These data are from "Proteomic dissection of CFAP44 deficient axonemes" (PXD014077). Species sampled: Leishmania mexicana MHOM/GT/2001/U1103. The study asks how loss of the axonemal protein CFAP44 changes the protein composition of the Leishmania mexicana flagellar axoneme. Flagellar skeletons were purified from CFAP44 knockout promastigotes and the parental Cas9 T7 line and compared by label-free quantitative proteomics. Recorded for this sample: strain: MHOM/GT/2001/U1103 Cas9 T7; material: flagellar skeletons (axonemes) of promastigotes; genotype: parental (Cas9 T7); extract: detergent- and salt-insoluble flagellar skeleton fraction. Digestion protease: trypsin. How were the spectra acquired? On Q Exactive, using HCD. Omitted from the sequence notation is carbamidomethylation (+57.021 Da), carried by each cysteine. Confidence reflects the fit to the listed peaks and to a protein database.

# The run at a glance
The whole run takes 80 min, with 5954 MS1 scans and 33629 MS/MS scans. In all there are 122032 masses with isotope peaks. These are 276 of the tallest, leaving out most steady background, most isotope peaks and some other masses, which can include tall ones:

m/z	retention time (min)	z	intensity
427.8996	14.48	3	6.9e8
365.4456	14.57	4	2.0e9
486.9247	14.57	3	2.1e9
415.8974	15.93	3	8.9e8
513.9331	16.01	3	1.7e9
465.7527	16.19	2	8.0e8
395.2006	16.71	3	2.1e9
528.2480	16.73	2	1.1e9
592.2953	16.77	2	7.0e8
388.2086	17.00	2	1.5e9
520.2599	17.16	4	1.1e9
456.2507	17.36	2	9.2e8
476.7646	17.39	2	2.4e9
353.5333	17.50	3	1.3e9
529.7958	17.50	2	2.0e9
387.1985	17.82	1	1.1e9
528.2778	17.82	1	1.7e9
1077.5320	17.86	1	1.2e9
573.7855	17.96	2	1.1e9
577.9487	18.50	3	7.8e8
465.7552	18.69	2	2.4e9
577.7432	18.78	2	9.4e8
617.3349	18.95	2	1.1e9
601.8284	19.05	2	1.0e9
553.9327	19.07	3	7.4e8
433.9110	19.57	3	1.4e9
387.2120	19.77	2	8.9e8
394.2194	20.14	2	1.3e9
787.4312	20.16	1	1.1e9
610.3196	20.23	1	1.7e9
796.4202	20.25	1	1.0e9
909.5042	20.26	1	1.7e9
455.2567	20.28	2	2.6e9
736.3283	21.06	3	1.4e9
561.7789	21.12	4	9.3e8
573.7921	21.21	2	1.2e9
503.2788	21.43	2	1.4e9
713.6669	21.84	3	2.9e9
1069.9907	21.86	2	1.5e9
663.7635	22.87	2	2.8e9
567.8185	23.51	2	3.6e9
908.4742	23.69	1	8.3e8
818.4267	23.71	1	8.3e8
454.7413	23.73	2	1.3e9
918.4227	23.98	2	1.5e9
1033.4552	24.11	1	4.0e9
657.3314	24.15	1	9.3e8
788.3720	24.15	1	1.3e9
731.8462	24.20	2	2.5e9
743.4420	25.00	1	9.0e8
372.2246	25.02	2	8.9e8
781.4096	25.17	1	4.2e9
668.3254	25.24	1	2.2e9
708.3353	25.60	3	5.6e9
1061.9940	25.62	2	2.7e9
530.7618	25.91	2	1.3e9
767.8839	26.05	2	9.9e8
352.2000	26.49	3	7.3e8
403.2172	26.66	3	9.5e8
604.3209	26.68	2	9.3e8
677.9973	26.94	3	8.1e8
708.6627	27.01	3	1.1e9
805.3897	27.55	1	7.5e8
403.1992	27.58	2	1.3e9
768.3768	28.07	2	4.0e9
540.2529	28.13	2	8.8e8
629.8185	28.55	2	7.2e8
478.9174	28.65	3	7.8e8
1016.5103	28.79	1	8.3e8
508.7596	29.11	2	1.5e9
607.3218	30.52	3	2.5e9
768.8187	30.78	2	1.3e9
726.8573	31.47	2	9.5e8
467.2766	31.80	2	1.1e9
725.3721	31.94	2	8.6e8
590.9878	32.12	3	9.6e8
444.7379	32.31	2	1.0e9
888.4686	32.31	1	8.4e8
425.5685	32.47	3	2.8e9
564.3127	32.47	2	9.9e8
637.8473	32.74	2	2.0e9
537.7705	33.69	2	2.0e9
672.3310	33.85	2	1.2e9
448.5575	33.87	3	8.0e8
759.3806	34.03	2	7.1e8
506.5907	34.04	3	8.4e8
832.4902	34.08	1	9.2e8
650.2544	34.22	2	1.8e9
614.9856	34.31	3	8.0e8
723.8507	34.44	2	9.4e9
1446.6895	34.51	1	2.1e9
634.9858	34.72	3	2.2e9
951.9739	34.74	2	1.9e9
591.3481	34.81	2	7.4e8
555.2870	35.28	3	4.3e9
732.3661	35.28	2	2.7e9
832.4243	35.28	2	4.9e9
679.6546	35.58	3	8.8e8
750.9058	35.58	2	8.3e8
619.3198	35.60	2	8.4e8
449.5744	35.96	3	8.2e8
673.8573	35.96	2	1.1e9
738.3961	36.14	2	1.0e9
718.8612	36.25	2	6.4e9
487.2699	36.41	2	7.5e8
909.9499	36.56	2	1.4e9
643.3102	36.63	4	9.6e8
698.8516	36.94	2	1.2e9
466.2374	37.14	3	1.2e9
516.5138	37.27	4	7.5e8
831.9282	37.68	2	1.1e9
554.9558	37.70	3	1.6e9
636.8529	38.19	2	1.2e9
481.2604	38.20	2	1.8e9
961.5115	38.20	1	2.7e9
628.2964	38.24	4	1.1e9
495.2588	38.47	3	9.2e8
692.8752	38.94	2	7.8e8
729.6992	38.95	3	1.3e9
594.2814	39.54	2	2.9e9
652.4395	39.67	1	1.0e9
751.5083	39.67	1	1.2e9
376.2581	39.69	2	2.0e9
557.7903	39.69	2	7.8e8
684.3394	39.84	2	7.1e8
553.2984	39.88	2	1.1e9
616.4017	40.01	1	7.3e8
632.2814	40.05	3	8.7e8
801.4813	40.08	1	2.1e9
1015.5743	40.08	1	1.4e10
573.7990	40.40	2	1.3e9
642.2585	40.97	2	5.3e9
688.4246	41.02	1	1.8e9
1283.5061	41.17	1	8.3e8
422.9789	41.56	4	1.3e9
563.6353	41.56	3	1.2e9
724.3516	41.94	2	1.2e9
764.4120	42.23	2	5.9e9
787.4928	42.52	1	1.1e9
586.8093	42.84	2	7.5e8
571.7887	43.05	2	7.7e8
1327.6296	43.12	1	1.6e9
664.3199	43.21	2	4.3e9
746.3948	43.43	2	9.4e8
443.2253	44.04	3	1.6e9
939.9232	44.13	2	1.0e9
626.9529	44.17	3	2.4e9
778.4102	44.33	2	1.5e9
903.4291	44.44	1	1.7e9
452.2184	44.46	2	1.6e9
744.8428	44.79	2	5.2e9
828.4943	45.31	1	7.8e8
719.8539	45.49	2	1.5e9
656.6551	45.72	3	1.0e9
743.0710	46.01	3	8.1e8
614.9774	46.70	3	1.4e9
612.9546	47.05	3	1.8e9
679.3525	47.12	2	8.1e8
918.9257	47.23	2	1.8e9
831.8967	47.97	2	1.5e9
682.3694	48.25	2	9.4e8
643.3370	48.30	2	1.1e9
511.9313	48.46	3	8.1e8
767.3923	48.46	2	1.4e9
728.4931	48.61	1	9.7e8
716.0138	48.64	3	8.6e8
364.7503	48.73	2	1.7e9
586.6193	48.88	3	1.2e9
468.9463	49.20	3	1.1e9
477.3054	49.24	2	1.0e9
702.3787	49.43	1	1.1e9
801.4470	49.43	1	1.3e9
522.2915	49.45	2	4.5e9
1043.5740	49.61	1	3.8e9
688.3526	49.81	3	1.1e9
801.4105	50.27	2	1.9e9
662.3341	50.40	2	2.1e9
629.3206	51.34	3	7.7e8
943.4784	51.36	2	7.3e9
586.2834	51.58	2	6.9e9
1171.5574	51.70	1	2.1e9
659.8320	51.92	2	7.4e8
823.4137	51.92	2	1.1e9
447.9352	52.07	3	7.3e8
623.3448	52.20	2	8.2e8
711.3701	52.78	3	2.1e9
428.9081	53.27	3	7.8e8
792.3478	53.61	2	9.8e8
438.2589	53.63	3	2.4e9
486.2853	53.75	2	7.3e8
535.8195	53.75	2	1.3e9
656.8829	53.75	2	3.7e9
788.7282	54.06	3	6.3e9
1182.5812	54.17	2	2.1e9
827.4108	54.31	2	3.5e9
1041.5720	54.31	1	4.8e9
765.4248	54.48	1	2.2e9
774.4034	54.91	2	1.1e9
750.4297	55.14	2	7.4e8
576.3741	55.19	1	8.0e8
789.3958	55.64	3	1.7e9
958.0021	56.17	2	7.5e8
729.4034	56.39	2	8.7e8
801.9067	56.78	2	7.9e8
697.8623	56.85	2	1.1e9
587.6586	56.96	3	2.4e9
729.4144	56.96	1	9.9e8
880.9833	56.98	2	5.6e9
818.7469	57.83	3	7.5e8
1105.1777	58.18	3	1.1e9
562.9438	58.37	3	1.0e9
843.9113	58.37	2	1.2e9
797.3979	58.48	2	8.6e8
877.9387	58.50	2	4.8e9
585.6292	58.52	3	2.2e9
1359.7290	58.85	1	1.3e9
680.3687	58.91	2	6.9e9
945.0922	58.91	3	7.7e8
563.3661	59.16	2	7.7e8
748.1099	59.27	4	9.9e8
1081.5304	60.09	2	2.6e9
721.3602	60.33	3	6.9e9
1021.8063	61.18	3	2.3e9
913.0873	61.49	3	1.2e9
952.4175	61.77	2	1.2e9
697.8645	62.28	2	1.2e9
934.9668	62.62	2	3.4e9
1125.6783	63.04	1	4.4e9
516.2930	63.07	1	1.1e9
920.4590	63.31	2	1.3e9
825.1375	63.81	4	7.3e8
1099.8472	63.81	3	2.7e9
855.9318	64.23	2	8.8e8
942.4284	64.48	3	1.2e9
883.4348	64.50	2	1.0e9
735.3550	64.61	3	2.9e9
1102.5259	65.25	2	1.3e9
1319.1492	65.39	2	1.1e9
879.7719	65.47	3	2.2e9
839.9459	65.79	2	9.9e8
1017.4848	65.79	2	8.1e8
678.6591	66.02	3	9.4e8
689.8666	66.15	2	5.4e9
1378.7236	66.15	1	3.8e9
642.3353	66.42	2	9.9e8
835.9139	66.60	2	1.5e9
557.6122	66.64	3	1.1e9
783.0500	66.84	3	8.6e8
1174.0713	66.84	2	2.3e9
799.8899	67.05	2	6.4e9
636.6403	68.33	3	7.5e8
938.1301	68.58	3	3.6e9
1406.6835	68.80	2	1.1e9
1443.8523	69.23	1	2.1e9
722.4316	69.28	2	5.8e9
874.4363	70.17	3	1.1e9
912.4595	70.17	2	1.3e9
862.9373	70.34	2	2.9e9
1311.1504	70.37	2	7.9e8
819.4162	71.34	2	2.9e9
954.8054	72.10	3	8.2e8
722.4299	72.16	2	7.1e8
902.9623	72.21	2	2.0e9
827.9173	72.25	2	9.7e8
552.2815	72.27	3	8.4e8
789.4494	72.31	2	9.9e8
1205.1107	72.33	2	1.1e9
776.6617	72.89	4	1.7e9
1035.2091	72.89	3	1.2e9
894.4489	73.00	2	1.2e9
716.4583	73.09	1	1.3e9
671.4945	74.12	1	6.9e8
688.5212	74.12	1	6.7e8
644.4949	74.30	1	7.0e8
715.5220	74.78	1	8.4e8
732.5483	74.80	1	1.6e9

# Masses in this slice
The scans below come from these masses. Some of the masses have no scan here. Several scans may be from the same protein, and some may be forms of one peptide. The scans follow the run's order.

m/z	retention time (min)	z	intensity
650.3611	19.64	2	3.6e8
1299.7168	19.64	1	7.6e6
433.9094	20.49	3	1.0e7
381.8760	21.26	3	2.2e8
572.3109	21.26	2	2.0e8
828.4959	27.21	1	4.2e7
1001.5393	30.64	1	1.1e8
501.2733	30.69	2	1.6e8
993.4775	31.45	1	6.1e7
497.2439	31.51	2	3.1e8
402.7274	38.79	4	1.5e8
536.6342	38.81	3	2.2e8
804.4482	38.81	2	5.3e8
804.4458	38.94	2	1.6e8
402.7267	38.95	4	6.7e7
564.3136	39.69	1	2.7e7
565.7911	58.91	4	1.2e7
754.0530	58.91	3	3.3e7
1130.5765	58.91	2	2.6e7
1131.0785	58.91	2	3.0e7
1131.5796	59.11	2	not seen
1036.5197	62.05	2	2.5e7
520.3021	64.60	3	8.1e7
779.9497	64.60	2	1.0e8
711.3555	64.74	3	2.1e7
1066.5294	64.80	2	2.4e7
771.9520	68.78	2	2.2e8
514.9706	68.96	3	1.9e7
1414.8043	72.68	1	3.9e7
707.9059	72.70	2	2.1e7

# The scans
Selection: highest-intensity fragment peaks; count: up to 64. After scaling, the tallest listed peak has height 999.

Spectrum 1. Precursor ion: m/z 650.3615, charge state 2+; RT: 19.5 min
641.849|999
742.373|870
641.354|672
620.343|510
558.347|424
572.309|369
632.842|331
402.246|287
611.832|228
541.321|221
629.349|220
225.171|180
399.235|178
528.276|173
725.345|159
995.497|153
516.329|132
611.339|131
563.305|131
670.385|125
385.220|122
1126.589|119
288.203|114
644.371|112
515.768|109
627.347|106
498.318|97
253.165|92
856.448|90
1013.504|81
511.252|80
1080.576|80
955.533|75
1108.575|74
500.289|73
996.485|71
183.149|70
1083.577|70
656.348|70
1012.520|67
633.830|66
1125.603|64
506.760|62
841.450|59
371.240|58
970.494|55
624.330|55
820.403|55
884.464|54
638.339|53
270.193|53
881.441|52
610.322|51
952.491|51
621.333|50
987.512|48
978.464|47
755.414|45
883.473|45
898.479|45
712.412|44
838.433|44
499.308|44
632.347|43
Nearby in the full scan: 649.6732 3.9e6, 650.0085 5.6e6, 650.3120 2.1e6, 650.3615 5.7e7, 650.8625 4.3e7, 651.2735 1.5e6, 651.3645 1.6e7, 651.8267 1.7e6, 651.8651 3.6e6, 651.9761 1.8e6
Candidates:
1) RLEEVDRNIR (prob. 99%)
Source protein: Paraflagellar rod protein 1D (LMXM_08_29_1760, E9ALP7)
Peak assignments:
253.165 b2-NH3
270.193 b2
288.203 y2
371.240 a3
385.220 y3-NH3
399.235 b3
402.246 y3
506.760 b8²⁺
511.252 b4-NH3
515.768 y8²⁺
528.276 b4
541.321 y4-NH3
558.347 y4
563.305 b9²⁺
572.309 y9²⁺
610.322 b5-NH3
627.347 b5
641.354 parent-H2O²⁺
641.849 parent-NH3²⁺
656.348 y5-NH3
725.345 b6-NH3
742.373 b6
755.414 y6-NH3
881.441 b7-NH3
883.473 y7-H2O
884.464 y7-NH3
898.479 b7
995.497 b8-NH3
1012.520 b8
1013.504 y8-NH3
1108.575 b9-NH3
1125.603 b9
1126.589 y9-NH3

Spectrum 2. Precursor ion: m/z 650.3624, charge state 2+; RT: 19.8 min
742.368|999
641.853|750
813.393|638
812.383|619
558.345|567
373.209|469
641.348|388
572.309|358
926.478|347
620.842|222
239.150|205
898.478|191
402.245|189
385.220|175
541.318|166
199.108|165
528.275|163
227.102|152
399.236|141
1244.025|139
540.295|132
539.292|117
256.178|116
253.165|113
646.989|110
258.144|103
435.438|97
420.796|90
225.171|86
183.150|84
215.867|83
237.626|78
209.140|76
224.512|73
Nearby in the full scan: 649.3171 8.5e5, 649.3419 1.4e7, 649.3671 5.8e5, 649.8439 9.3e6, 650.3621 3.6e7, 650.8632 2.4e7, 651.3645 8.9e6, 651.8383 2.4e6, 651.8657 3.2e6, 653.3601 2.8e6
The same precursor as scan 1 and at about the same time. Recurring here: scan 1's b3, b4, b6, b7, y3, y4 and y9²⁺.
Candidates:
1) RLEEVDRNIR (prob. 99%)
Source protein: Paraflagellar rod protein 1D (LMXM_08_29_1760, E9ALP7)
Peak assignments:
253.165 b2-NH3
385.220 y3-NH3
399.236 b3
402.245 y3
528.275 b4
541.318 y4-NH3
558.345 y4
572.309 y9²⁺
641.348 parent-H2O²⁺
641.853 parent-NH3²⁺
742.368 b6
898.478 b7

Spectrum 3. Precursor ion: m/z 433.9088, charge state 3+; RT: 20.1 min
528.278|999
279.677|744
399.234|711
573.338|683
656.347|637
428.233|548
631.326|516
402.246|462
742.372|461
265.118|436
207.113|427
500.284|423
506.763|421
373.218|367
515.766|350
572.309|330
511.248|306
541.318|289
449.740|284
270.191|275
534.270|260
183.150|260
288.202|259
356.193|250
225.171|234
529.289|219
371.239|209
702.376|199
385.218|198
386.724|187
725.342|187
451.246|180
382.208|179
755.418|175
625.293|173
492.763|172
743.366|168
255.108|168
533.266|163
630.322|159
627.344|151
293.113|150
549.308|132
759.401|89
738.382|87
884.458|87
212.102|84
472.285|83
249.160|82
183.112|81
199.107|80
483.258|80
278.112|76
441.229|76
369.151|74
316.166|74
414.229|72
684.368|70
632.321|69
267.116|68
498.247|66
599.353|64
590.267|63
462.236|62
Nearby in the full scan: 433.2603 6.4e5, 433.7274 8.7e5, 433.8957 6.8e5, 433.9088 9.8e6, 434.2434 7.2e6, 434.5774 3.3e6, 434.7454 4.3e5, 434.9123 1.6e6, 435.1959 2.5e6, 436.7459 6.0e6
The same neutral mass as scan 1, at another charge. Recurring here: that scan's b4, b5, b6, b8²⁺, y2, y3, y8²⁺ and y9²⁺.
Candidates:
1) RLEEVDRNIR (prob. 99%)
Source protein: Paraflagellar rod protein 1D (LMXM_08_29_1760, E9ALP7)
Peak assignments:
270.191 b2
279.677 y4²⁺
288.202 y2
371.239 a3
382.208 b3-NH3
385.218 y3-NH3
386.724 y6²⁺
399.234 b3
402.246 y3
428.233 parent-NH3³⁺
441.229 b7-NH3²⁺
449.740 b7²⁺
451.246 y7²⁺
498.247 b8-NH3²⁺
500.284 a4
506.763 b8²⁺
511.248 b4-NH3
515.766 y8²⁺
528.278 b4
541.318 y4-NH3
572.309 y9²⁺
599.353 a5
627.344 b5
656.347 y5-NH3
725.342 b6-NH3
742.372 b6
755.418 y6-NH3
884.458 y7-NH3

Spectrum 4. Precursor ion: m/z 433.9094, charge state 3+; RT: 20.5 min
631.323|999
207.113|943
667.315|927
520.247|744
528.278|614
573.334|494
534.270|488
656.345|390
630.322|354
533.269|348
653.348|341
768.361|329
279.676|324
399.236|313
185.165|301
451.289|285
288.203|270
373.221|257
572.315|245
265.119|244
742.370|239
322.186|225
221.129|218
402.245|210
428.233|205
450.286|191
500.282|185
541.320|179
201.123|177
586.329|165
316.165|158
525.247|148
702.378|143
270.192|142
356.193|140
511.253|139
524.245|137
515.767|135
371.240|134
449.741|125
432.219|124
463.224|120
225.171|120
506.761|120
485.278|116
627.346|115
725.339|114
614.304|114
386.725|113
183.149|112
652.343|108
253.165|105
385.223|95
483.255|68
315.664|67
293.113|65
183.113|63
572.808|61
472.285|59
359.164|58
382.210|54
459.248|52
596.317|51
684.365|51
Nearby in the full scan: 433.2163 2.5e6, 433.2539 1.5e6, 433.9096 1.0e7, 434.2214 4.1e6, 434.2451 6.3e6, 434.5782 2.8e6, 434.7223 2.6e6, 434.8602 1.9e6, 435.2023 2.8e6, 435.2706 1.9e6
Same precursor as scan 3 and at about the same time. The peaks in common include scan 3's b7²⁺, b8²⁺, y2, y3, y4²⁺, y6²⁺, y8²⁺ and y9²⁺.
Candidates:
1) RLEEVDRNIR (prob. 99%)
Source protein: Paraflagellar rod protein 1D (LMXM_08_29_1760, E9ALP7)
Peak assignments:
253.165 b2-NH3
270.192 b2
279.676 y4²⁺
288.203 y2
371.240 a3
382.210 b3-NH3
385.223 y3-NH3
386.725 y6²⁺
399.236 b3
402.245 y3
428.233 parent-NH3³⁺
449.741 b7²⁺
500.282 a4
506.761 b8²⁺
511.253 b4-NH3
515.767 y8²⁺
528.278 b4
541.320 y4-NH3
572.315 y9²⁺
627.346 b5
656.345 y5-NH3
725.339 b6-NH3
742.370 b6

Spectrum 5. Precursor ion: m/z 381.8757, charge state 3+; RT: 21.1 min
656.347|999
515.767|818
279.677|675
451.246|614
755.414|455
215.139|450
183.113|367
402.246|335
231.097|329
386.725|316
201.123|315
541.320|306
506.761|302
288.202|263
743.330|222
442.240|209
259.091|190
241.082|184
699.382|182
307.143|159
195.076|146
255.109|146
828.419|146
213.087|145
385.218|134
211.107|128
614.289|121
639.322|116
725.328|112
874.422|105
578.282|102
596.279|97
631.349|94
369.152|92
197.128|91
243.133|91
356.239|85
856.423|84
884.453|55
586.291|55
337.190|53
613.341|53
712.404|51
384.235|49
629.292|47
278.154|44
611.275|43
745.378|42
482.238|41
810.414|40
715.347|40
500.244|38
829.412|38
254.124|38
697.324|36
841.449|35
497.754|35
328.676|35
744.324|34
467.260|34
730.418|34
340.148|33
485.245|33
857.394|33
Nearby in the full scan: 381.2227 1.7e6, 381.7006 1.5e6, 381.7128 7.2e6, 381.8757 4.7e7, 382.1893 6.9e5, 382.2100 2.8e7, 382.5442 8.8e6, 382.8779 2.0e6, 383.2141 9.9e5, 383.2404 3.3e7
Relative to scan 3, the neutral mass is about 156.10 Da lighter. Shared peaks include that scan's y2, y3, y4²⁺, y6²⁺, y7²⁺ and y8²⁺. Shifted by that mass: that scan's b3 to 243.133 (b2 here).
Candidates:
1) LEEVDRNIR (prob. 99%)
Source protein: Paraflagellar rod protein 1D (LMXM_08_29_1760, E9ALP7)
Peak assignments:
215.139 a2
231.097 internal EE-CO
241.082 internal EE-H2O
243.133 b2
259.091 internal EE
279.677 y4²⁺
288.202 y2
328.676 y5-NH3²⁺
337.190 y5²⁺
384.235 y3-H2O
385.218 y3-NH3
386.725 y6²⁺
402.246 y3
442.240 y7-H2O²⁺
451.246 y7²⁺
485.245 internal VDRN
500.244 internal EVDR
506.761 y8-H2O²⁺
515.767 y8²⁺
541.320 y4-NH3
656.347 y5-NH3
755.414 y6-NH3
828.419 a7
856.423 b7
884.453 y7-NH3

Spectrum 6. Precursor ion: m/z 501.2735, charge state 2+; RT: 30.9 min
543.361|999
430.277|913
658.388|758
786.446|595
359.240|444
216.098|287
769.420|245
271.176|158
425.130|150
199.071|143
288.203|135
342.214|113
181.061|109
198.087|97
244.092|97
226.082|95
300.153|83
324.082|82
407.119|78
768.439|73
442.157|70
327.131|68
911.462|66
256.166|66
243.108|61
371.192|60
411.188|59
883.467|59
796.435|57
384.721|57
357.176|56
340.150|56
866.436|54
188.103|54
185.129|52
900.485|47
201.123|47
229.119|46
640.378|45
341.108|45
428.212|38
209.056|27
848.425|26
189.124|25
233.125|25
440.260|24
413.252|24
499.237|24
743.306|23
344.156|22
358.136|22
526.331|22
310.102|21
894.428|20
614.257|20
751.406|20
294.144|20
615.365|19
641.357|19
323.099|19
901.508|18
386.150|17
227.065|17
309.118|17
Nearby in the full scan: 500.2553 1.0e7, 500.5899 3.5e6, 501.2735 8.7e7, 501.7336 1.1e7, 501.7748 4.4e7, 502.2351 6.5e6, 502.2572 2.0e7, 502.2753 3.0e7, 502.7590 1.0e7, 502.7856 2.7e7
Candidates:
1) TNQDLAALR (prob. 99%)
Source protein: Paraflagellar rod protein 1D (LMXM_08_29_1760, E9ALP7)
Peak assignments:
185.129 internal LA
188.103 a2
198.087 b2-H2O
199.071 b2-NH3
201.123 internal DL-CO
216.098 b2
229.119 internal DL
243.108 internal NQ
244.092 internal QD
256.166 internal LAA
271.176 y2-NH3
288.203 y2
300.153 internal DLA
327.131 b3-NH3
342.214 y3-NH3
344.156 b3
357.176 internal QDL
358.136 internal NQD
359.240 y3
371.192 internal DLAA
384.721 y7-H2O²⁺
413.252 y4-NH3
428.212 internal QDLA
430.277 y4
442.157 b4-NH3
526.331 y5-NH3
543.361 y5
640.378 y6-H2O
641.357 y6-NH3
658.388 y6
768.439 y7-H2O
769.420 y7-NH3
786.446 y7
883.467 y8-NH3
900.485 y8

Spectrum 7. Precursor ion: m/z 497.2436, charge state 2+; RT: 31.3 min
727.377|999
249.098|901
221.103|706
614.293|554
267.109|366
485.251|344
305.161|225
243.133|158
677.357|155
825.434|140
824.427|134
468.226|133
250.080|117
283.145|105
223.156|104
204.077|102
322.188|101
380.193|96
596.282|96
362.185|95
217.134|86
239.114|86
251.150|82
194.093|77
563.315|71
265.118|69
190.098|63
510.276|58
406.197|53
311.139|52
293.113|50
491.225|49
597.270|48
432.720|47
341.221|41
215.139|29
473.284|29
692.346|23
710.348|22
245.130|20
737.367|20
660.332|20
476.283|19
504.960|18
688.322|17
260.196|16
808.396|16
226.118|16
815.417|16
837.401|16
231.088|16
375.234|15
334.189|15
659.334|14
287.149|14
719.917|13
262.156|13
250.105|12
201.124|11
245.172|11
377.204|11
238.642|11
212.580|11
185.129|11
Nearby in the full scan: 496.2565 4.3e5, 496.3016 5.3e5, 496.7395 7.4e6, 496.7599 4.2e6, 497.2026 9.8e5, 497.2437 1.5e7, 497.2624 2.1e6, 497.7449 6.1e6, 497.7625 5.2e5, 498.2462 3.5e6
Candidates:
1) EHLEYFR (prob. 99%)
Source protein: Paraflagellar rod protein 1D (LMXM_08_29_1760, E9ALP7)
Peak assignments:
215.139 internal LE-CO
223.156 internal HL-CO
239.114 a2
243.133 internal LE
249.098 b2-H2O
251.150 internal HL
265.118 internal EY-CO
267.109 b2
283.145 internal YF-CO
293.113 internal EY
305.161 y2-NH3
311.139 internal YF
322.188 y2
362.185 b3-H2O
380.193 b3
406.197 internal LEY
432.720 y6²⁺
468.226 y3-NH3
485.251 y3
491.225 b4-H2O
596.282 y4-H2O
597.270 y4-NH3
614.293 y4
710.348 y5-NH3
727.377 y5

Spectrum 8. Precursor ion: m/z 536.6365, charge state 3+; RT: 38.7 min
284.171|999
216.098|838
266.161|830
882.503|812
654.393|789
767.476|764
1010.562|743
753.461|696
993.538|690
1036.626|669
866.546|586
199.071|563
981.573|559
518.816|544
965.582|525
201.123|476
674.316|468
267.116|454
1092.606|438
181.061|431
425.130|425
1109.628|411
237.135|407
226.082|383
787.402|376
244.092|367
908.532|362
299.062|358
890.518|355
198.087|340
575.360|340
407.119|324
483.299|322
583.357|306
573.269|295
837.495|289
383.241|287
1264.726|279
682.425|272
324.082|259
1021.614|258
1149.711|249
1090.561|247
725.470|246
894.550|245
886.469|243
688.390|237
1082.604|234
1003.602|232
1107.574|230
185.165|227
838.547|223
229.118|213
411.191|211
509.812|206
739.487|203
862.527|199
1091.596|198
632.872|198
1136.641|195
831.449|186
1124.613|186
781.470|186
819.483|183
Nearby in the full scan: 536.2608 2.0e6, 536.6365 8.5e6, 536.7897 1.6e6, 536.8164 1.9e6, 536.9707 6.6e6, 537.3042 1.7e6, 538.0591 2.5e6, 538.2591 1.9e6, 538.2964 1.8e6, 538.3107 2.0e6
Relative to scan 6, the neutral mass is about 606.36 Da heavier. The peaks in common include that scan's b2. Shifted by that mass: that scan's y2 to 894.550 (y7 here), y3 to 965.582 (y8 here), y4 to 1036.626 (y9 here), y5 to 1149.711 (y10 here), y6 to 1264.726 (y11 here).
Candidates:
1) TNQDLAALRLEVHK (prob. 99%)
Source protein: Paraflagellar rod protein 1D (LMXM_08_29_1760, E9ALP7)
Peak assignments:
198.087 b2-H2O
199.071 b2-NH3
216.098 b2
266.161 y2-H2O
284.171 y2
383.241 y3
483.299 y8²⁺
509.812 y9-H2O²⁺
518.816 y9²⁺
575.360 y10²⁺
632.872 y11²⁺
688.390 y12-NH3²⁺
781.470 y6
894.550 y7
965.582 y8
1036.626 y9
1149.711 y10
1264.726 y11

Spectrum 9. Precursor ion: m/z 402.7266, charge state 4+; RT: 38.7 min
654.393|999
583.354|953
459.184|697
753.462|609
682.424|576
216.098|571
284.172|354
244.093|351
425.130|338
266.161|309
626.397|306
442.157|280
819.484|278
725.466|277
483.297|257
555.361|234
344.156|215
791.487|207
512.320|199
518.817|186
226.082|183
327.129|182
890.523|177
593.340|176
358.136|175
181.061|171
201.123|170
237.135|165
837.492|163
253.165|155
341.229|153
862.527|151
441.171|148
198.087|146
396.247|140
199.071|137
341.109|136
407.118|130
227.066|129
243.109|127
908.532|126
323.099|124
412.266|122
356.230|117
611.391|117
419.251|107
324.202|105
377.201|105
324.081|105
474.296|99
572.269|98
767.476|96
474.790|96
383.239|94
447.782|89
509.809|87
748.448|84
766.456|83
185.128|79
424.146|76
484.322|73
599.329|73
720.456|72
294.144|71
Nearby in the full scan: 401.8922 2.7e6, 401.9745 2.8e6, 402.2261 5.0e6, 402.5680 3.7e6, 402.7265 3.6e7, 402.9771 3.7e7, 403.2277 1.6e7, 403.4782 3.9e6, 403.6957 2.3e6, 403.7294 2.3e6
The same neutral mass as scan 8, at another charge and at about the same time. Recurring here: that scan's b2, y2, y3, y8²⁺ and y9²⁺.
Candidates:
1) TNQDLAALRLEVHK (prob. 99%)
Source protein: Paraflagellar rod protein 1D (LMXM_08_29_1760, E9ALP7)
Peak assignments:
198.087 b2-H2O
199.071 b2-NH3
216.098 b2
266.161 y2-H2O
284.172 y2
327.129 b3-NH3
341.229 internal ALR
344.156 b3
358.136 internal NQD
383.239 y3
412.266 internal AALR
441.171 b4-H2O
442.157 b4-NH3
447.782 y7²⁺
459.184 b4
474.296 y8-H2O²⁺
474.790 y8-NH3²⁺
483.297 y8²⁺
509.809 y9-H2O²⁺
512.320 internal LRLE
518.817 y9²⁺
572.269 b5

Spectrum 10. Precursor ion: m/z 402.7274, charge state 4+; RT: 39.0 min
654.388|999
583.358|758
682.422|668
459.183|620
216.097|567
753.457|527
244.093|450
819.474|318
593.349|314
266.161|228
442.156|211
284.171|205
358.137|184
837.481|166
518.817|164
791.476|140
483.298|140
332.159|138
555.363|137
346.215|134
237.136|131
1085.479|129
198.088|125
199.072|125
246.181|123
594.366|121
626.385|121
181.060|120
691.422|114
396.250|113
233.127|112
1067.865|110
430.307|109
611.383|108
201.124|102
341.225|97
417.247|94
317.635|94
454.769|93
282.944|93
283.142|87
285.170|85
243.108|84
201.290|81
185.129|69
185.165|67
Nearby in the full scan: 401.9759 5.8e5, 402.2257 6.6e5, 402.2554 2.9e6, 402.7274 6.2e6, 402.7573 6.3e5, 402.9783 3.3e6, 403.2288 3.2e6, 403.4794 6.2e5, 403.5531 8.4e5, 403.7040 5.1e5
Same precursor as scan 9 and at about the same time. Recurring here: that scan's b2, b4, y2, y8²⁺ and y9²⁺.
Candidates:
1) TNQDLAALRLEVHK (prob. 90%)
Source protein: Paraflagellar rod protein 1D (LMXM_08_29_1760, E9ALP7)
Peak assignments:
198.088 b2-H2O
199.072 b2-NH3
216.097 b2
266.161 y2-H2O
284.171 y2
346.215 y9³⁺
358.137 internal NQD
442.156 b4-NH3
459.183 b4
483.298 y8²⁺
518.817 y9²⁺

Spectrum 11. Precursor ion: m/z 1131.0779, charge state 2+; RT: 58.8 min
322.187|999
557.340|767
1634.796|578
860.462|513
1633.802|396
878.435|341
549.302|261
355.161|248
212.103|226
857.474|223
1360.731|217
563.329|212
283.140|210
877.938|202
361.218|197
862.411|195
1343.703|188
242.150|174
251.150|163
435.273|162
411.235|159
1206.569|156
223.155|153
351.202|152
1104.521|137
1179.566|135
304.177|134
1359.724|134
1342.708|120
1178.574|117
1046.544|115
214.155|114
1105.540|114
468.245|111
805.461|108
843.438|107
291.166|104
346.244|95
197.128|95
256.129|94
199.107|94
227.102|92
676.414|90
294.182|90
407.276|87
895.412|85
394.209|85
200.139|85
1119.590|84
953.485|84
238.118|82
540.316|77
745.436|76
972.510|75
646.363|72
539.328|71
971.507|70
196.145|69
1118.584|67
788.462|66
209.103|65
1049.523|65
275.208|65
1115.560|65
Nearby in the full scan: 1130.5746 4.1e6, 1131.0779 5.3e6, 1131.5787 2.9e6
Candidates:
1) LAHIQLEFCVETFDPNAKK picked at isotope +1 (prob. 99%)
Source protein: Paraflagellar rod protein 1D (LMXM_08_29_1760, E9ALP7)
Peak assignments:
275.208 y2
283.140 internal PNA
304.177 b3-H2O
322.187 b3
346.244 y3
407.276 a4
411.235 internal PNAK
435.273 b4
540.316 y5-NH3
557.340 y5
563.329 b5
676.414 b6
805.461 b7
1049.523 y9

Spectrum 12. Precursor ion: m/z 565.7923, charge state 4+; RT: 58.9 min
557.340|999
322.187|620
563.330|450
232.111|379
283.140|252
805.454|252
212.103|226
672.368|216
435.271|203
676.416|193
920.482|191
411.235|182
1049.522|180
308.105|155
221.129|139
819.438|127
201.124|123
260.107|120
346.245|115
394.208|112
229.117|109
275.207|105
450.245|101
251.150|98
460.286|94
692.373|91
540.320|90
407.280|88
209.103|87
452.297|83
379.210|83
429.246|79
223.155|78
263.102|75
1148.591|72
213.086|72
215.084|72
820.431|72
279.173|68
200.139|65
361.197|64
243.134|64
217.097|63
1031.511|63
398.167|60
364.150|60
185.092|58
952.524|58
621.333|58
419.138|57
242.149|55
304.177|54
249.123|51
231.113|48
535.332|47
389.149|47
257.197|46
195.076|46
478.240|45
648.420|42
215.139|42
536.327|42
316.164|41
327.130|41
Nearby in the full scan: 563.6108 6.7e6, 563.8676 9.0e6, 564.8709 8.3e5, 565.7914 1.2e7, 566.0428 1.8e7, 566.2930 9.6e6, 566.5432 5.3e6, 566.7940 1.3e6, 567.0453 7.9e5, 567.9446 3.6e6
Candidates:
1) LAHIQLEFCVETFDPNAKK (prob. 99%)
Source protein: Paraflagellar rod protein 1D (LMXM_08_29_1760, E9ALP7)
Peak assignments:
185.092 internal DP-CO
200.139 internal AK
201.124 internal VE-CO
209.103 internal AH
212.103 internal PN
213.086 internal DP
215.139 internal LE-CO
221.129 internal TF-CO
223.155 internal HI-CO
229.117 internal VE
231.113 internal TF-H2O
232.111 internal CV-CO
242.149 internal IQ
243.134 internal LE
249.123 internal TF
251.150 internal HI
257.197 y2-H2O
260.107 internal CV
263.102 internal FD
275.207 y2
279.173 y5²⁺
283.140 internal PNA
304.177 b3-H2O
308.105 internal FC
322.187 b3
327.130 internal DPN
346.245 y3
364.150 internal TFD
379.210 internal HIQ
389.149 internal CVE
398.167 internal DPNA
411.235 internal PNAK
435.271 b4
450.245 internal AHIQ
460.286 y4
535.332 a5
540.320 y5-NH3
557.340 y5
563.330 b5
648.420 a6
672.368 y6
676.416 b6
805.454 b7
819.438 y7
920.482 y8
952.524 b8
1031.511 y9-H2O
1049.522 y9
1148.591 y10

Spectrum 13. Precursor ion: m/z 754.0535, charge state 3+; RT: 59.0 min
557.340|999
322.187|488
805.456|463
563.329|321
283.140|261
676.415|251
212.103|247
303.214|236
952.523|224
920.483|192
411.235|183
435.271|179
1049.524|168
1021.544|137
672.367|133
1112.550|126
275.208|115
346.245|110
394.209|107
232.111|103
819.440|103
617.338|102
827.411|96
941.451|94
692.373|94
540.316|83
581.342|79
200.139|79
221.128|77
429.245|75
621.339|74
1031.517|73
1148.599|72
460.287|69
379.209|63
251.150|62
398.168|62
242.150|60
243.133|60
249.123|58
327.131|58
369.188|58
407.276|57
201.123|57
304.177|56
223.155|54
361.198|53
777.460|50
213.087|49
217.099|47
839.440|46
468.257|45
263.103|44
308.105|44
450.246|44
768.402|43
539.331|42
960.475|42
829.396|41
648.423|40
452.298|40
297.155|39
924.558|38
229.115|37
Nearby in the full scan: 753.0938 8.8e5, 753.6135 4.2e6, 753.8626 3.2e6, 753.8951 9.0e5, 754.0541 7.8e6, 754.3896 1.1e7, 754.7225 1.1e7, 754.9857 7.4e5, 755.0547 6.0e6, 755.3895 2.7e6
The same neutral mass as scan 12, in a different charge state and at about the same time. Shared peaks include scan 12's y3, y4, y5, y6, y7, y8, y9 and y10.
Candidates:
1) LAHIQLEFCVETFDPNAKK (prob. 99%)
Source protein: Paraflagellar rod protein 1D (LMXM_08_29_1760, E9ALP7)
Peak assignments:
200.139 internal AK
212.103 internal PN
213.087 internal DP
221.128 internal TF-CO
223.155 internal HI-CO
242.150 internal IQ
243.133 internal LE
249.123 internal TF
251.150 internal HI
263.103 internal FD
275.208 y2
283.140 internal PNA
304.177 b3-H2O
308.105 internal FC
322.187 b3
327.131 internal DPN
346.245 y3
379.209 internal HIQ
398.168 internal DPNA
407.276 a4
411.235 internal PNAK
435.271 b4
450.246 internal AHIQ
460.287 y4
468.257 b8-NH3²⁺
540.316 y5-NH3
557.340 y5
563.329 b5
648.423 a6
672.367 y6
676.415 b6
777.460 a7
805.456 b7
819.440 y7
920.483 y8
952.523 b8
1031.517 y9-H2O
1049.524 y9
1112.550 b9
1148.599 y10

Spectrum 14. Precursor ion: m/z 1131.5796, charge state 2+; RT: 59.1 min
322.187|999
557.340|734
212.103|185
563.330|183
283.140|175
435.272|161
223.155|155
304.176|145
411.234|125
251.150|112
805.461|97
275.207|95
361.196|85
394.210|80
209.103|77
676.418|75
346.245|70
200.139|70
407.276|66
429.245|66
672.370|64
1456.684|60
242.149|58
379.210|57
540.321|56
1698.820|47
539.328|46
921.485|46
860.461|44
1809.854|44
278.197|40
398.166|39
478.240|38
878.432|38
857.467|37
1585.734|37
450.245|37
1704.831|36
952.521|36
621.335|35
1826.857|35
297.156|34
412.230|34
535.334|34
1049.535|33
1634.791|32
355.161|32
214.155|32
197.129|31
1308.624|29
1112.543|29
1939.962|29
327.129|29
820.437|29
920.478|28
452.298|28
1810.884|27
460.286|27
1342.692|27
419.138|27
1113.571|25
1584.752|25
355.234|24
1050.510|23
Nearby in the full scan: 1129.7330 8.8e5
Candidates:
1) LAHIQLEFCVETFDPNAKK picked at isotope +2 (prob. 99%)
Source protein: Paraflagellar rod protein 1D (LMXM_08_29_1760, E9ALP7)
Peak assignments:
200.139 internal AK
209.103 internal AH
212.103 internal PN
214.155 internal IQ-CO
223.155 internal HI-CO
242.149 internal IQ
251.150 internal HI
275.207 y2
283.140 internal PNA
304.176 b3-H2O
322.187 b3
327.129 internal DPN
346.245 y3
355.234 internal IQL
379.210 internal HIQ
398.166 internal DPNA
407.276 a4
411.234 internal PNAK
435.272 b4
450.245 internal AHIQ
460.286 y4
535.334 a5
540.321 y5-NH3
557.340 y5
563.330 b5
672.370 y6
676.418 b6
805.461 b7
920.478 y8
921.485 y8 iso1
952.521 b8
1049.535 y9
1112.543 b9
1308.624 y11
1584.752 y13

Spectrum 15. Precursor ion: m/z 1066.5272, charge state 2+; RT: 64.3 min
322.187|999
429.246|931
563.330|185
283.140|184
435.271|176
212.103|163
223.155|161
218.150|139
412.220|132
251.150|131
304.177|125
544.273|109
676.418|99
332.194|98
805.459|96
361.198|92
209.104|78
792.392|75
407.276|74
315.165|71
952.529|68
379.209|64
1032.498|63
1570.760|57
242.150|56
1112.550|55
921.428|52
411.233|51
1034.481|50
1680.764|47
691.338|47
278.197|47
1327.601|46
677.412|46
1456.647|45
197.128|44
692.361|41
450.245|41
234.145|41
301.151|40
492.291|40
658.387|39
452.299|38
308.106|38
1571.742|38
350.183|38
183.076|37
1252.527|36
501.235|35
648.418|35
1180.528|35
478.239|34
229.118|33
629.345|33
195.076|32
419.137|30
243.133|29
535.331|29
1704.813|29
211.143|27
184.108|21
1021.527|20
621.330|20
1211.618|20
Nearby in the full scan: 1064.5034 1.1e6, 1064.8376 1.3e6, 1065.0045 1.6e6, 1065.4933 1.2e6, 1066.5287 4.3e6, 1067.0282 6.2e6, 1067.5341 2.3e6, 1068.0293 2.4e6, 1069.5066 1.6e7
Relative to scan 13, the neutral mass is about 128.10 Da lighter. Shared peaks include scan 13's b3, b4, b5, b6, b7, b8 and b9. Moved by the same mass: scan 13's y3 to 218.150 (y2 here), y4 to 332.194 (y3 here), y5 to 429.246 (y4 here), y6 to 544.273 (y5 here), y7 to 691.338 (y6 here).
Candidates:
1) LAHIQLEFCVETFDPNAK (prob. 99%)
Source protein: Paraflagellar rod protein 1D (LMXM_08_29_1760, E9ALP7)
Peak assignments:
184.108 internal PN-CO
209.104 internal AH
212.103 internal PN
218.150 y2
223.155 internal HI-CO
229.118 internal VE
242.150 internal IQ
243.133 internal LE
251.150 internal HI
283.140 internal PNA
304.177 b3-H2O
308.106 internal FC
315.165 y3-NH3
322.187 b3
332.194 y3
379.209 internal HIQ
407.276 a4
411.233 y4-H2O
412.220 y4-NH3
429.246 y4
435.271 b4
450.245 internal AHIQ
492.291 internal HIQL
535.331 a5
544.273 y5
563.330 b5
648.418 a6
676.418 b6
691.338 y6
792.392 y7
805.459 b7
921.428 y8
952.529 b8
1112.550 b9
1180.528 y10
1211.618 b10
1327.601 y11
1456.647 y12
1570.760 b13-H2O
1571.742 b13-NH3
1680.764 y14-NH3

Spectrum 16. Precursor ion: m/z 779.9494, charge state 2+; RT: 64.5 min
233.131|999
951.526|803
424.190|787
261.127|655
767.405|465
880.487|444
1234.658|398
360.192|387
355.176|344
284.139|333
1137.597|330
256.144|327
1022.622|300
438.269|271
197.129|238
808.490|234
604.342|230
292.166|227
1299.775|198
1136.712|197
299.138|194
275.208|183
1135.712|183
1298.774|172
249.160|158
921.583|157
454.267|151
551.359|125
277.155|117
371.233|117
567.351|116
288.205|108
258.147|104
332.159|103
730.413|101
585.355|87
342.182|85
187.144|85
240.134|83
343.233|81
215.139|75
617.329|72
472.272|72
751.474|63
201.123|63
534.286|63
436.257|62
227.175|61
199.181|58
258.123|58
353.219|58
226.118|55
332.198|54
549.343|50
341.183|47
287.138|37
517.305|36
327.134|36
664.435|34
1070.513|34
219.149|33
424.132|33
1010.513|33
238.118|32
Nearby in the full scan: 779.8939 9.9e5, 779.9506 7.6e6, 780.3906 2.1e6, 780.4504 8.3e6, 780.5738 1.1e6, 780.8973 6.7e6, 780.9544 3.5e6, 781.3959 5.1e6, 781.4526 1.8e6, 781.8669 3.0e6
Candidates:
1) M(+15.99)LYLTLGSLIYKK (prob. 99%)
Source protein: Paraflagellar rod protein 1D (LMXM_08_29_1760, E9ALP7)
Peak assignments:
197.129 b2-CH4SO
233.131 a2
240.134 internal LGS-H2O
258.147 internal LGS
261.127 b2
275.208 y2
360.192 b3-CH4SO
424.190 b3
438.269 y3
551.359 y4
664.435 y5
751.474 y6
808.490 y7
921.583 y8
1022.622 y9
1135.712 y10
1136.712 y10 iso1
1298.774 y11
1299.775 y11 iso1

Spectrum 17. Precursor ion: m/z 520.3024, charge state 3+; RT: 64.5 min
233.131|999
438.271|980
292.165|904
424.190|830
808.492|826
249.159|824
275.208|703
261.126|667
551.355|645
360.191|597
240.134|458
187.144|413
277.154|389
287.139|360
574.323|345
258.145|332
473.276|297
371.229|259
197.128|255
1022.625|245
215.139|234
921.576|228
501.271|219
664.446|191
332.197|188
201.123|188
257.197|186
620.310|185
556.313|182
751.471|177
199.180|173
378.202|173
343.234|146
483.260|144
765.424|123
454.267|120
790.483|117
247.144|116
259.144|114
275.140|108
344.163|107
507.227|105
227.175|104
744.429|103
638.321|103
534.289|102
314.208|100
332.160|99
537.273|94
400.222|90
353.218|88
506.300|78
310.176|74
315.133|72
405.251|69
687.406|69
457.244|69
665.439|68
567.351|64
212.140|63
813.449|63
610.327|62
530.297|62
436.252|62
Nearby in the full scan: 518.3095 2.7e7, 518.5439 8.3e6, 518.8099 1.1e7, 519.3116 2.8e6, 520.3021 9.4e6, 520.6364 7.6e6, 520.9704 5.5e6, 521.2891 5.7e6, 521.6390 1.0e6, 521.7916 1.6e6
The same neutral mass as scan 16, in a different charge state and at about the same time. Recurring here: scan 16's b3, y2, y3, y4, y6, y7, y8 and y9.
Candidates:
1) M(+15.99)LYLTLGSLIYKK (prob. 99%)
Source protein: Paraflagellar rod protein 1D (LMXM_08_29_1760, E9ALP7)
Peak assignments:
187.144 internal LT-CO
197.128 b2-CH4SO
199.180 internal LI-CO
201.123 internal SL
215.139 internal LT
227.175 internal LI
233.131 a2
240.134 internal LGS-H2O
249.159 internal LY-CO
257.197 y2-H2O
258.145 internal LGS
261.126 b2
275.208 y2
277.154 internal LY
292.165 internal YK
314.208 internal SLI
360.191 b3-CH4SO
371.229 internal LGSL
378.202 internal YLT
405.251 internal IYK
424.190 b3
438.271 y3
473.276 b4-CH4SO
537.273 b4
551.355 y4
574.323 b5-CH4SO
610.327 a5
620.310 b5-H2O
638.321 b5
687.406 b6-CH4SO
744.429 b7-CH4SO
751.471 y6
790.483 y7-H2O
808.492 y7
921.576 y8
1022.625 y9

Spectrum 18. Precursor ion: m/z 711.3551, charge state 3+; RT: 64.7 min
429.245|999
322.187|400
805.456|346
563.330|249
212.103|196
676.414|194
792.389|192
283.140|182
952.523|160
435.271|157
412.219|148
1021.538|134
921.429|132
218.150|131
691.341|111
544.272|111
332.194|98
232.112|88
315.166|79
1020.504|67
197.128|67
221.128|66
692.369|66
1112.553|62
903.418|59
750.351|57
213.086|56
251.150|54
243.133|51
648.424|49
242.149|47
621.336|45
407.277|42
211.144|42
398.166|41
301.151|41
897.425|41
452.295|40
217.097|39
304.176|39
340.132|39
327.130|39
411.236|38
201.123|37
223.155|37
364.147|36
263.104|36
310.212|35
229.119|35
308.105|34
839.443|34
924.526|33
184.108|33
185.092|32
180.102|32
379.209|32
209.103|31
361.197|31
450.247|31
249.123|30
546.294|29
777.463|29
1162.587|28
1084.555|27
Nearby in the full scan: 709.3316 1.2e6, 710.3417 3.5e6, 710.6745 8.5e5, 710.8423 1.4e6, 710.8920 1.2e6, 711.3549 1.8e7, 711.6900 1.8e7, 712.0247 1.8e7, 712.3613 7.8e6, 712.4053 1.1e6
The same neutral mass as scan 15, in a different charge state and at about the same time. The peaks in common include that scan's b9, y2, y3, y4, y5, y6, y7 and y8.
Candidates:
1) LAHIQLEFCVETFDPNAK (prob. 99%)
Source protein: Paraflagellar rod protein 1D (LMXM_08_29_1760, E9ALP7)
Peak assignments:
184.108 internal PN-CO
185.092 internal DP-CO
201.123 y2-NH3
209.103 internal AH
212.103 internal PN
213.086 internal DP
218.150 y2
221.128 internal TF-CO
223.155 internal HI-CO
229.119 internal VE
242.149 internal IQ
243.133 internal LE
249.123 internal TF
251.150 internal HI
263.104 internal FD
283.140 internal PNA
304.176 b3-H2O
308.105 internal FC
315.166 y3-NH3
322.187 b3
327.130 internal DPN
332.194 y3
364.147 internal TFD
379.209 internal HIQ
398.166 internal DPNA
407.277 a4
411.236 y4-H2O
412.219 y4-NH3
429.245 y4
435.271 b4
450.247 internal AHIQ
544.272 y5
563.330 b5
676.414 b6
691.341 y6
777.463 a7
792.389 y7
805.456 b7
897.425 y15-NH3²⁺
903.418 y8-H2O
921.429 y8
924.526 a8
952.523 b8
1020.504 y9
1084.555 a9
1112.553 b9

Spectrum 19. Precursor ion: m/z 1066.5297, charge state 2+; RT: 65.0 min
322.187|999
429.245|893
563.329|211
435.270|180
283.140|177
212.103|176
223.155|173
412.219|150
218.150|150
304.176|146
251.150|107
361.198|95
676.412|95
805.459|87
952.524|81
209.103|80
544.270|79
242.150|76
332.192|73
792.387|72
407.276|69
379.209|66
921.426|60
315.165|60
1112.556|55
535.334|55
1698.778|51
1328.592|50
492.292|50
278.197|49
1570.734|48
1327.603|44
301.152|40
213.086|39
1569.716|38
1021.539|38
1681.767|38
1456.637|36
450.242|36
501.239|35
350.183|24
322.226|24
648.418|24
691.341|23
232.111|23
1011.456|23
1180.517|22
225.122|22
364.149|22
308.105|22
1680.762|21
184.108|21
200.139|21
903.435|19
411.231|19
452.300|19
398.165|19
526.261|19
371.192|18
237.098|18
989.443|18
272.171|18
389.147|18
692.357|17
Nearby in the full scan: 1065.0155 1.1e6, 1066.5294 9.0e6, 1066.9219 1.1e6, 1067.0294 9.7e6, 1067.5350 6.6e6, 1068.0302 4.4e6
Same neutral mass as scan 18, at another charge and at about the same time. The peaks in common include that scan's b9, y2, y3, y4, y5, y6, y7 and y8.
Candidates:
1) LAHIQLEFCVETFDPNAK (prob. 99%)
Source protein: Paraflagellar rod protein 1D (LMXM_08_29_1760, E9ALP7)
Peak assignments:
184.108 internal PN-CO
200.139 y2-H2O
209.103 internal AH
212.103 internal PN
213.086 internal DP
218.150 y2
223.155 internal HI-CO
242.150 internal IQ
251.150 internal HI
283.140 internal PNA
304.176 b3-H2O
308.105 internal FC
315.165 y3-NH3
322.187 b3
332.192 y3
364.149 internal TFD
371.192 internal QLE
379.209 internal HIQ
389.147 internal CVE
398.165 internal DPNA
407.276 a4
411.231 y4-H2O
412.219 y4-NH3
429.245 y4
435.270 b4
450.242 internal AHIQ
492.292 internal HIQL
526.261 y5-H2O
535.334 a5
544.270 y5
563.329 b5
648.418 a6
676.412 b6
691.341 y6
792.387 y7
805.459 b7
921.426 y8
952.524 b8
1112.556 b9
1180.517 y10
1327.603 y11
1456.637 y12
1569.716 y13
1680.762 y14-NH3
1681.767 y14-NH3 iso1

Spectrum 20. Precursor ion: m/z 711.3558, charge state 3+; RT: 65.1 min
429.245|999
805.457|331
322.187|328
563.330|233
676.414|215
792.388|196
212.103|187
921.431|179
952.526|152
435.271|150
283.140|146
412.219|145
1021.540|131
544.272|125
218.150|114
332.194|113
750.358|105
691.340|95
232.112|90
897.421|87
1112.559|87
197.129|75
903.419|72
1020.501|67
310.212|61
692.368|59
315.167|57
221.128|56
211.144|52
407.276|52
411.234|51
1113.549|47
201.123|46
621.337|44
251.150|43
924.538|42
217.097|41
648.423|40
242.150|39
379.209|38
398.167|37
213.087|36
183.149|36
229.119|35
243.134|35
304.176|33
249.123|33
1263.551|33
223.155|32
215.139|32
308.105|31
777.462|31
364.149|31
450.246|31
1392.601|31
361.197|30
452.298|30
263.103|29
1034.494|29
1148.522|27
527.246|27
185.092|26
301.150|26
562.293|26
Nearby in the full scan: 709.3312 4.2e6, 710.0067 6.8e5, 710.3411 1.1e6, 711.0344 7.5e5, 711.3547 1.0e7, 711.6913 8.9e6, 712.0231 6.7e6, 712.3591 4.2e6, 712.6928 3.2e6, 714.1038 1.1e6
The same neutral mass as scan 19, in a different charge state and at about the same time. The peaks in common include that scan's b9, y2, y3, y4, y5, y6, y7 and y8.
Candidates:
1) LAHIQLEFCVETFDPNAK (prob. 99%)
Source protein: Paraflagellar rod protein 1D (LMXM_08_29_1760, E9ALP7)
Peak assignments:
185.092 internal DP-CO
201.123 y2-NH3
212.103 internal PN
213.087 internal DP
215.139 internal LE-CO
218.150 y2
221.128 internal TF-CO
223.155 internal HI-CO
229.119 internal VE
242.150 internal IQ
243.134 internal LE
249.123 internal TF
251.150 internal HI
263.103 internal FD
283.140 internal PNA
304.176 b3-H2O
308.105 internal FC
315.167 y3-NH3
322.187 b3
332.194 y3
364.149 internal TFD
379.209 internal HIQ
398.167 internal DPNA
407.276 a4
411.234 y4-H2O
412.219 y4-NH3
429.245 y4
435.271 b4
450.246 internal AHIQ
527.246 y5-NH3
544.272 y5
563.330 b5
648.423 a6
676.414 b6
691.340 y6
777.462 a7
792.388 y7
805.457 b7
897.421 y15-NH3²⁺
903.419 y8-H2O
921.431 y8
952.526 b8
1020.501 y9
1112.559 b9

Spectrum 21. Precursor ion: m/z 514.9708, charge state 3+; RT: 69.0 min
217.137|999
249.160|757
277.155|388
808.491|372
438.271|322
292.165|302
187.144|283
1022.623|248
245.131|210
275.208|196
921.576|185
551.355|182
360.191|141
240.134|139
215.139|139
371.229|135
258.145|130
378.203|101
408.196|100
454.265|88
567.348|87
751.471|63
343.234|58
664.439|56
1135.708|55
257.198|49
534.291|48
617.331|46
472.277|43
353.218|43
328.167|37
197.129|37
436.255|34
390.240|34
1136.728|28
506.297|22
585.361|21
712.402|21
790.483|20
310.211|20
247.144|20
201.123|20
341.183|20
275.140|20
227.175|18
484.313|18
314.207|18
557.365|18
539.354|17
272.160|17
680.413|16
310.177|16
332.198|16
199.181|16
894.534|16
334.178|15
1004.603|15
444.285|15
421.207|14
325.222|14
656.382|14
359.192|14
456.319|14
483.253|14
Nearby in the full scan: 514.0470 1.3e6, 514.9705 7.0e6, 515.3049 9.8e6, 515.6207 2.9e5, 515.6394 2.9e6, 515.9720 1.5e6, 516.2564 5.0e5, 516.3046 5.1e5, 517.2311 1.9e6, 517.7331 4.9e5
Compared with scan 16, this peptide measures about 15.99 Da lighter. Recurring here: that scan's y3, y4, y5, y6, y7, y8, y9 and y10. Shifted by that mass: that scan's b2 to 245.131, b3 to 408.196.
Candidates:
1) MLYLTLGSLIYKK (prob. 99%)
Source protein: Paraflagellar rod protein 1D (LMXM_08_29_1760, E9ALP7)
Peak assignments:
187.144 internal LT-CO
197.129 internal LT-H2O
199.181 internal LI-CO
201.123 internal SL
215.139 internal LT
217.137 a2
227.175 internal LI
240.134 internal LGS-H2O
245.131 b2
249.160 internal LY-CO
257.198 y2-H2O
258.145 internal LGS
272.160 internal TLG
275.208 y2
277.155 internal LY
292.165 internal YK
314.207 internal SLI
359.192 internal TLGS
360.191 internal YLT-H2O
371.229 internal LGSL
378.203 internal YLT
390.240 internal LYL
408.196 b3
438.271 y3
551.355 y4
664.439 y5
751.471 y6
790.483 y7-H2O
808.491 y7
921.576 y8
1022.623 y9
1135.708 y10

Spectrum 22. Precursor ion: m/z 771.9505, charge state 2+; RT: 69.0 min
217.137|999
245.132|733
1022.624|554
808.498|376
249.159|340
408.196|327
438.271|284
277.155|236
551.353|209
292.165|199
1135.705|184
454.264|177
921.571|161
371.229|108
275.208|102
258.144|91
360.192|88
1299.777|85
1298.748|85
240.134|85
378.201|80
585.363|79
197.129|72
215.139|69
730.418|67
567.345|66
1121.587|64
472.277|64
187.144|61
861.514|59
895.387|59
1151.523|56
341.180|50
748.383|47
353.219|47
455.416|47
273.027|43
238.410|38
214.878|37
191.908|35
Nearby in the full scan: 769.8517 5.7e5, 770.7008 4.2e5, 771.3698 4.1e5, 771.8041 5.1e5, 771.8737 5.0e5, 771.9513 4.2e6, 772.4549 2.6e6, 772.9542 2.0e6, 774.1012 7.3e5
The same neutral mass as scan 21, in a different charge state and at about the same time. The peaks in common include that scan's b3, y2, y3, y4, y7, y8, y9 and y10.
Candidates:
1) MLYLTLGSLIYKK (prob. 99%)
Source protein: Paraflagellar rod protein 1D (LMXM_08_29_1760, E9ALP7)
Peak assignments:
187.144 internal LT-CO
197.129 internal LT-H2O
215.139 internal LT
217.137 a2
240.134 internal LGS-H2O
245.132 b2
249.159 internal LY-CO
258.144 internal LGS
275.208 y2
277.155 internal LY
292.165 internal YK
360.192 internal YLT-H2O
371.229 internal LGSL
378.201 internal YLT
408.196 b3
438.271 y3
551.353 y4
808.498 y7
921.571 y8
1022.624 y9
1135.705 y10

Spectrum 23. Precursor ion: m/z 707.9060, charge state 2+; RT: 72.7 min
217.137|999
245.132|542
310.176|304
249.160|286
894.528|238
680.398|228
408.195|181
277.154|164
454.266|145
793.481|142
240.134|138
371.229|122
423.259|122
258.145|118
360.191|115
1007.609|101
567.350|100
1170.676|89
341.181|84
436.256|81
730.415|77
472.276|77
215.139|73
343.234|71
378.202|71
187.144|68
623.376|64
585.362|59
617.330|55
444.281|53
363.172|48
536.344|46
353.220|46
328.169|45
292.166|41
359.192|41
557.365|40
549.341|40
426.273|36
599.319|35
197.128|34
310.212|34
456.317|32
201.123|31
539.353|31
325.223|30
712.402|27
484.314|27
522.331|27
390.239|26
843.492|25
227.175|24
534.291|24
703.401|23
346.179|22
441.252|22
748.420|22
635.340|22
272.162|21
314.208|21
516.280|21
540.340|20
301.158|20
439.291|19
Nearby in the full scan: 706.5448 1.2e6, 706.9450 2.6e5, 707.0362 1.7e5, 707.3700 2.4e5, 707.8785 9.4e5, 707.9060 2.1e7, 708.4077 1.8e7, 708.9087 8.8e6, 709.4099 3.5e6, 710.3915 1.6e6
Against scan 22, this peptide measures about 128.09 Da lighter. Shared peaks include that scan's b2 and b3. Moved by the same mass: that scan's y3 to 310.176 (y2 here), y4 to 423.259 (y3 here), y7 to 680.398 (y6 here), y8 to 793.481 (y7 here), y9 to 894.528 (y8 here).
Candidates:
1) MLYLTLGSLIYK (prob. 99%)
Source protein: Paraflagellar rod protein 1D (LMXM_08_29_1760, E9ALP7)
Peak assignments:
187.144 internal LT-CO
197.128 internal LT-H2O
201.123 internal SL
215.139 internal LT
217.137 a2
227.175 internal LI
240.134 internal LGS-H2O
245.132 b2
249.160 internal LY-CO
258.145 internal LGS
272.162 internal TLG
277.154 internal LY
292.166 y2-H2O
310.176 y2
314.208 internal SLI
359.192 internal TLGS
360.191 internal YLT-H2O
371.229 internal LGSL
378.202 internal YLT
390.239 internal LYL
408.195 b3
423.259 y3
536.344 y4
623.376 y5
680.398 y6
793.481 y7
894.528 y8
1007.609 y9
1170.676 y10

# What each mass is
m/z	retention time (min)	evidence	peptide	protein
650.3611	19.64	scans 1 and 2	RLEEVDRNIR	Paraflagellar rod protein 1D (E9ALP7)
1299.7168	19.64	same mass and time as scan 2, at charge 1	RLEEVDRNIR	Paraflagellar rod protein 1D (E9ALP7)
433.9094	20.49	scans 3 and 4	RLEEVDRNIR	Paraflagellar rod protein 1D (E9ALP7)
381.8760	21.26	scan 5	LEEVDRNIR	Paraflagellar rod protein 1D (E9ALP7)
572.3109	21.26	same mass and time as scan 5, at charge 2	LEEVDRNIR	Paraflagellar rod protein 1D (E9ALP7)
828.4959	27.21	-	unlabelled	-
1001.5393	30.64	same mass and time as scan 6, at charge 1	TNQDLAALR	Paraflagellar rod protein 1D (E9ALP7)
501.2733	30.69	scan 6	TNQDLAALR	Paraflagellar rod protein 1D (E9ALP7)
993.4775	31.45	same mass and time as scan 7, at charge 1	EHLEYFR	Paraflagellar rod protein 1D (E9ALP7)
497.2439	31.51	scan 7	EHLEYFR	Paraflagellar rod protein 1D (E9ALP7)
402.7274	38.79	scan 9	TNQDLAALRLEVHK	Paraflagellar rod protein 1D (E9ALP7)
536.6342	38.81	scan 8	TNQDLAALRLEVHK	Paraflagellar rod protein 1D (E9ALP7)
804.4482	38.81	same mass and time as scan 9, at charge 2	TNQDLAALRLEVHK	Paraflagellar rod protein 1D (E9ALP7)
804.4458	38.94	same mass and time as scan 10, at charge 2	TNQDLAALRLEVHK	Paraflagellar rod protein 1D (E9ALP7)
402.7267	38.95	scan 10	TNQDLAALRLEVHK	Paraflagellar rod protein 1D (E9ALP7)
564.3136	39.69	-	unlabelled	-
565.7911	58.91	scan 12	LAHIQLEFCVETFDPNAKK	Paraflagellar rod protein 1D (E9ALP7)
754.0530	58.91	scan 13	LAHIQLEFCVETFDPNAKK	Paraflagellar rod protein 1D (E9ALP7)
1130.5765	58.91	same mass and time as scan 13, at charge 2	LAHIQLEFCVETFDPNAKK	Paraflagellar rod protein 1D (E9ALP7)
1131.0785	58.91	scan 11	LAHIQLEFCVETFDPNAKK picked at isotope +1	Paraflagellar rod protein 1D (E9ALP7)
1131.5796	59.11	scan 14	LAHIQLEFCVETFDPNAKK picked at isotope +2	Paraflagellar rod protein 1D (E9ALP7)
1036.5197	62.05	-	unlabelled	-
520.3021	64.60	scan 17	M(+15.99)LYLTLGSLIYKK	Paraflagellar rod protein 1D (E9ALP7)
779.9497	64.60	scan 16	M(+15.99)LYLTLGSLIYKK	Paraflagellar rod protein 1D (E9ALP7)
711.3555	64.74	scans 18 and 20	LAHIQLEFCVETFDPNAK	Paraflagellar rod protein 1D (E9ALP7)
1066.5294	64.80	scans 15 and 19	LAHIQLEFCVETFDPNAK	Paraflagellar rod protein 1D (E9ALP7)
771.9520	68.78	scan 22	MLYLTLGSLIYKK	Paraflagellar rod protein 1D (E9ALP7)
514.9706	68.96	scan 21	MLYLTLGSLIYKK	Paraflagellar rod protein 1D (E9ALP7)
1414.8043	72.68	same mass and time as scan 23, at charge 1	MLYLTLGSLIYK	Paraflagellar rod protein 1D (E9ALP7)
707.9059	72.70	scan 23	MLYLTLGSLIYK	Paraflagellar rod protein 1D (E9ALP7)

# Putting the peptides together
- Scans 1, 2, 3, 4, 5, 6, 7, 8, 9, 10, 11, 12, 13, 14, 15, 16, 17, 18, 19, 20, 21, 22 and 23: 9 peptides of Paraflagellar rod protein 1D (LMXM_08_29_1760, E9ALP7). These scans cover residues 410-443 and 446-474 of its 595 residues.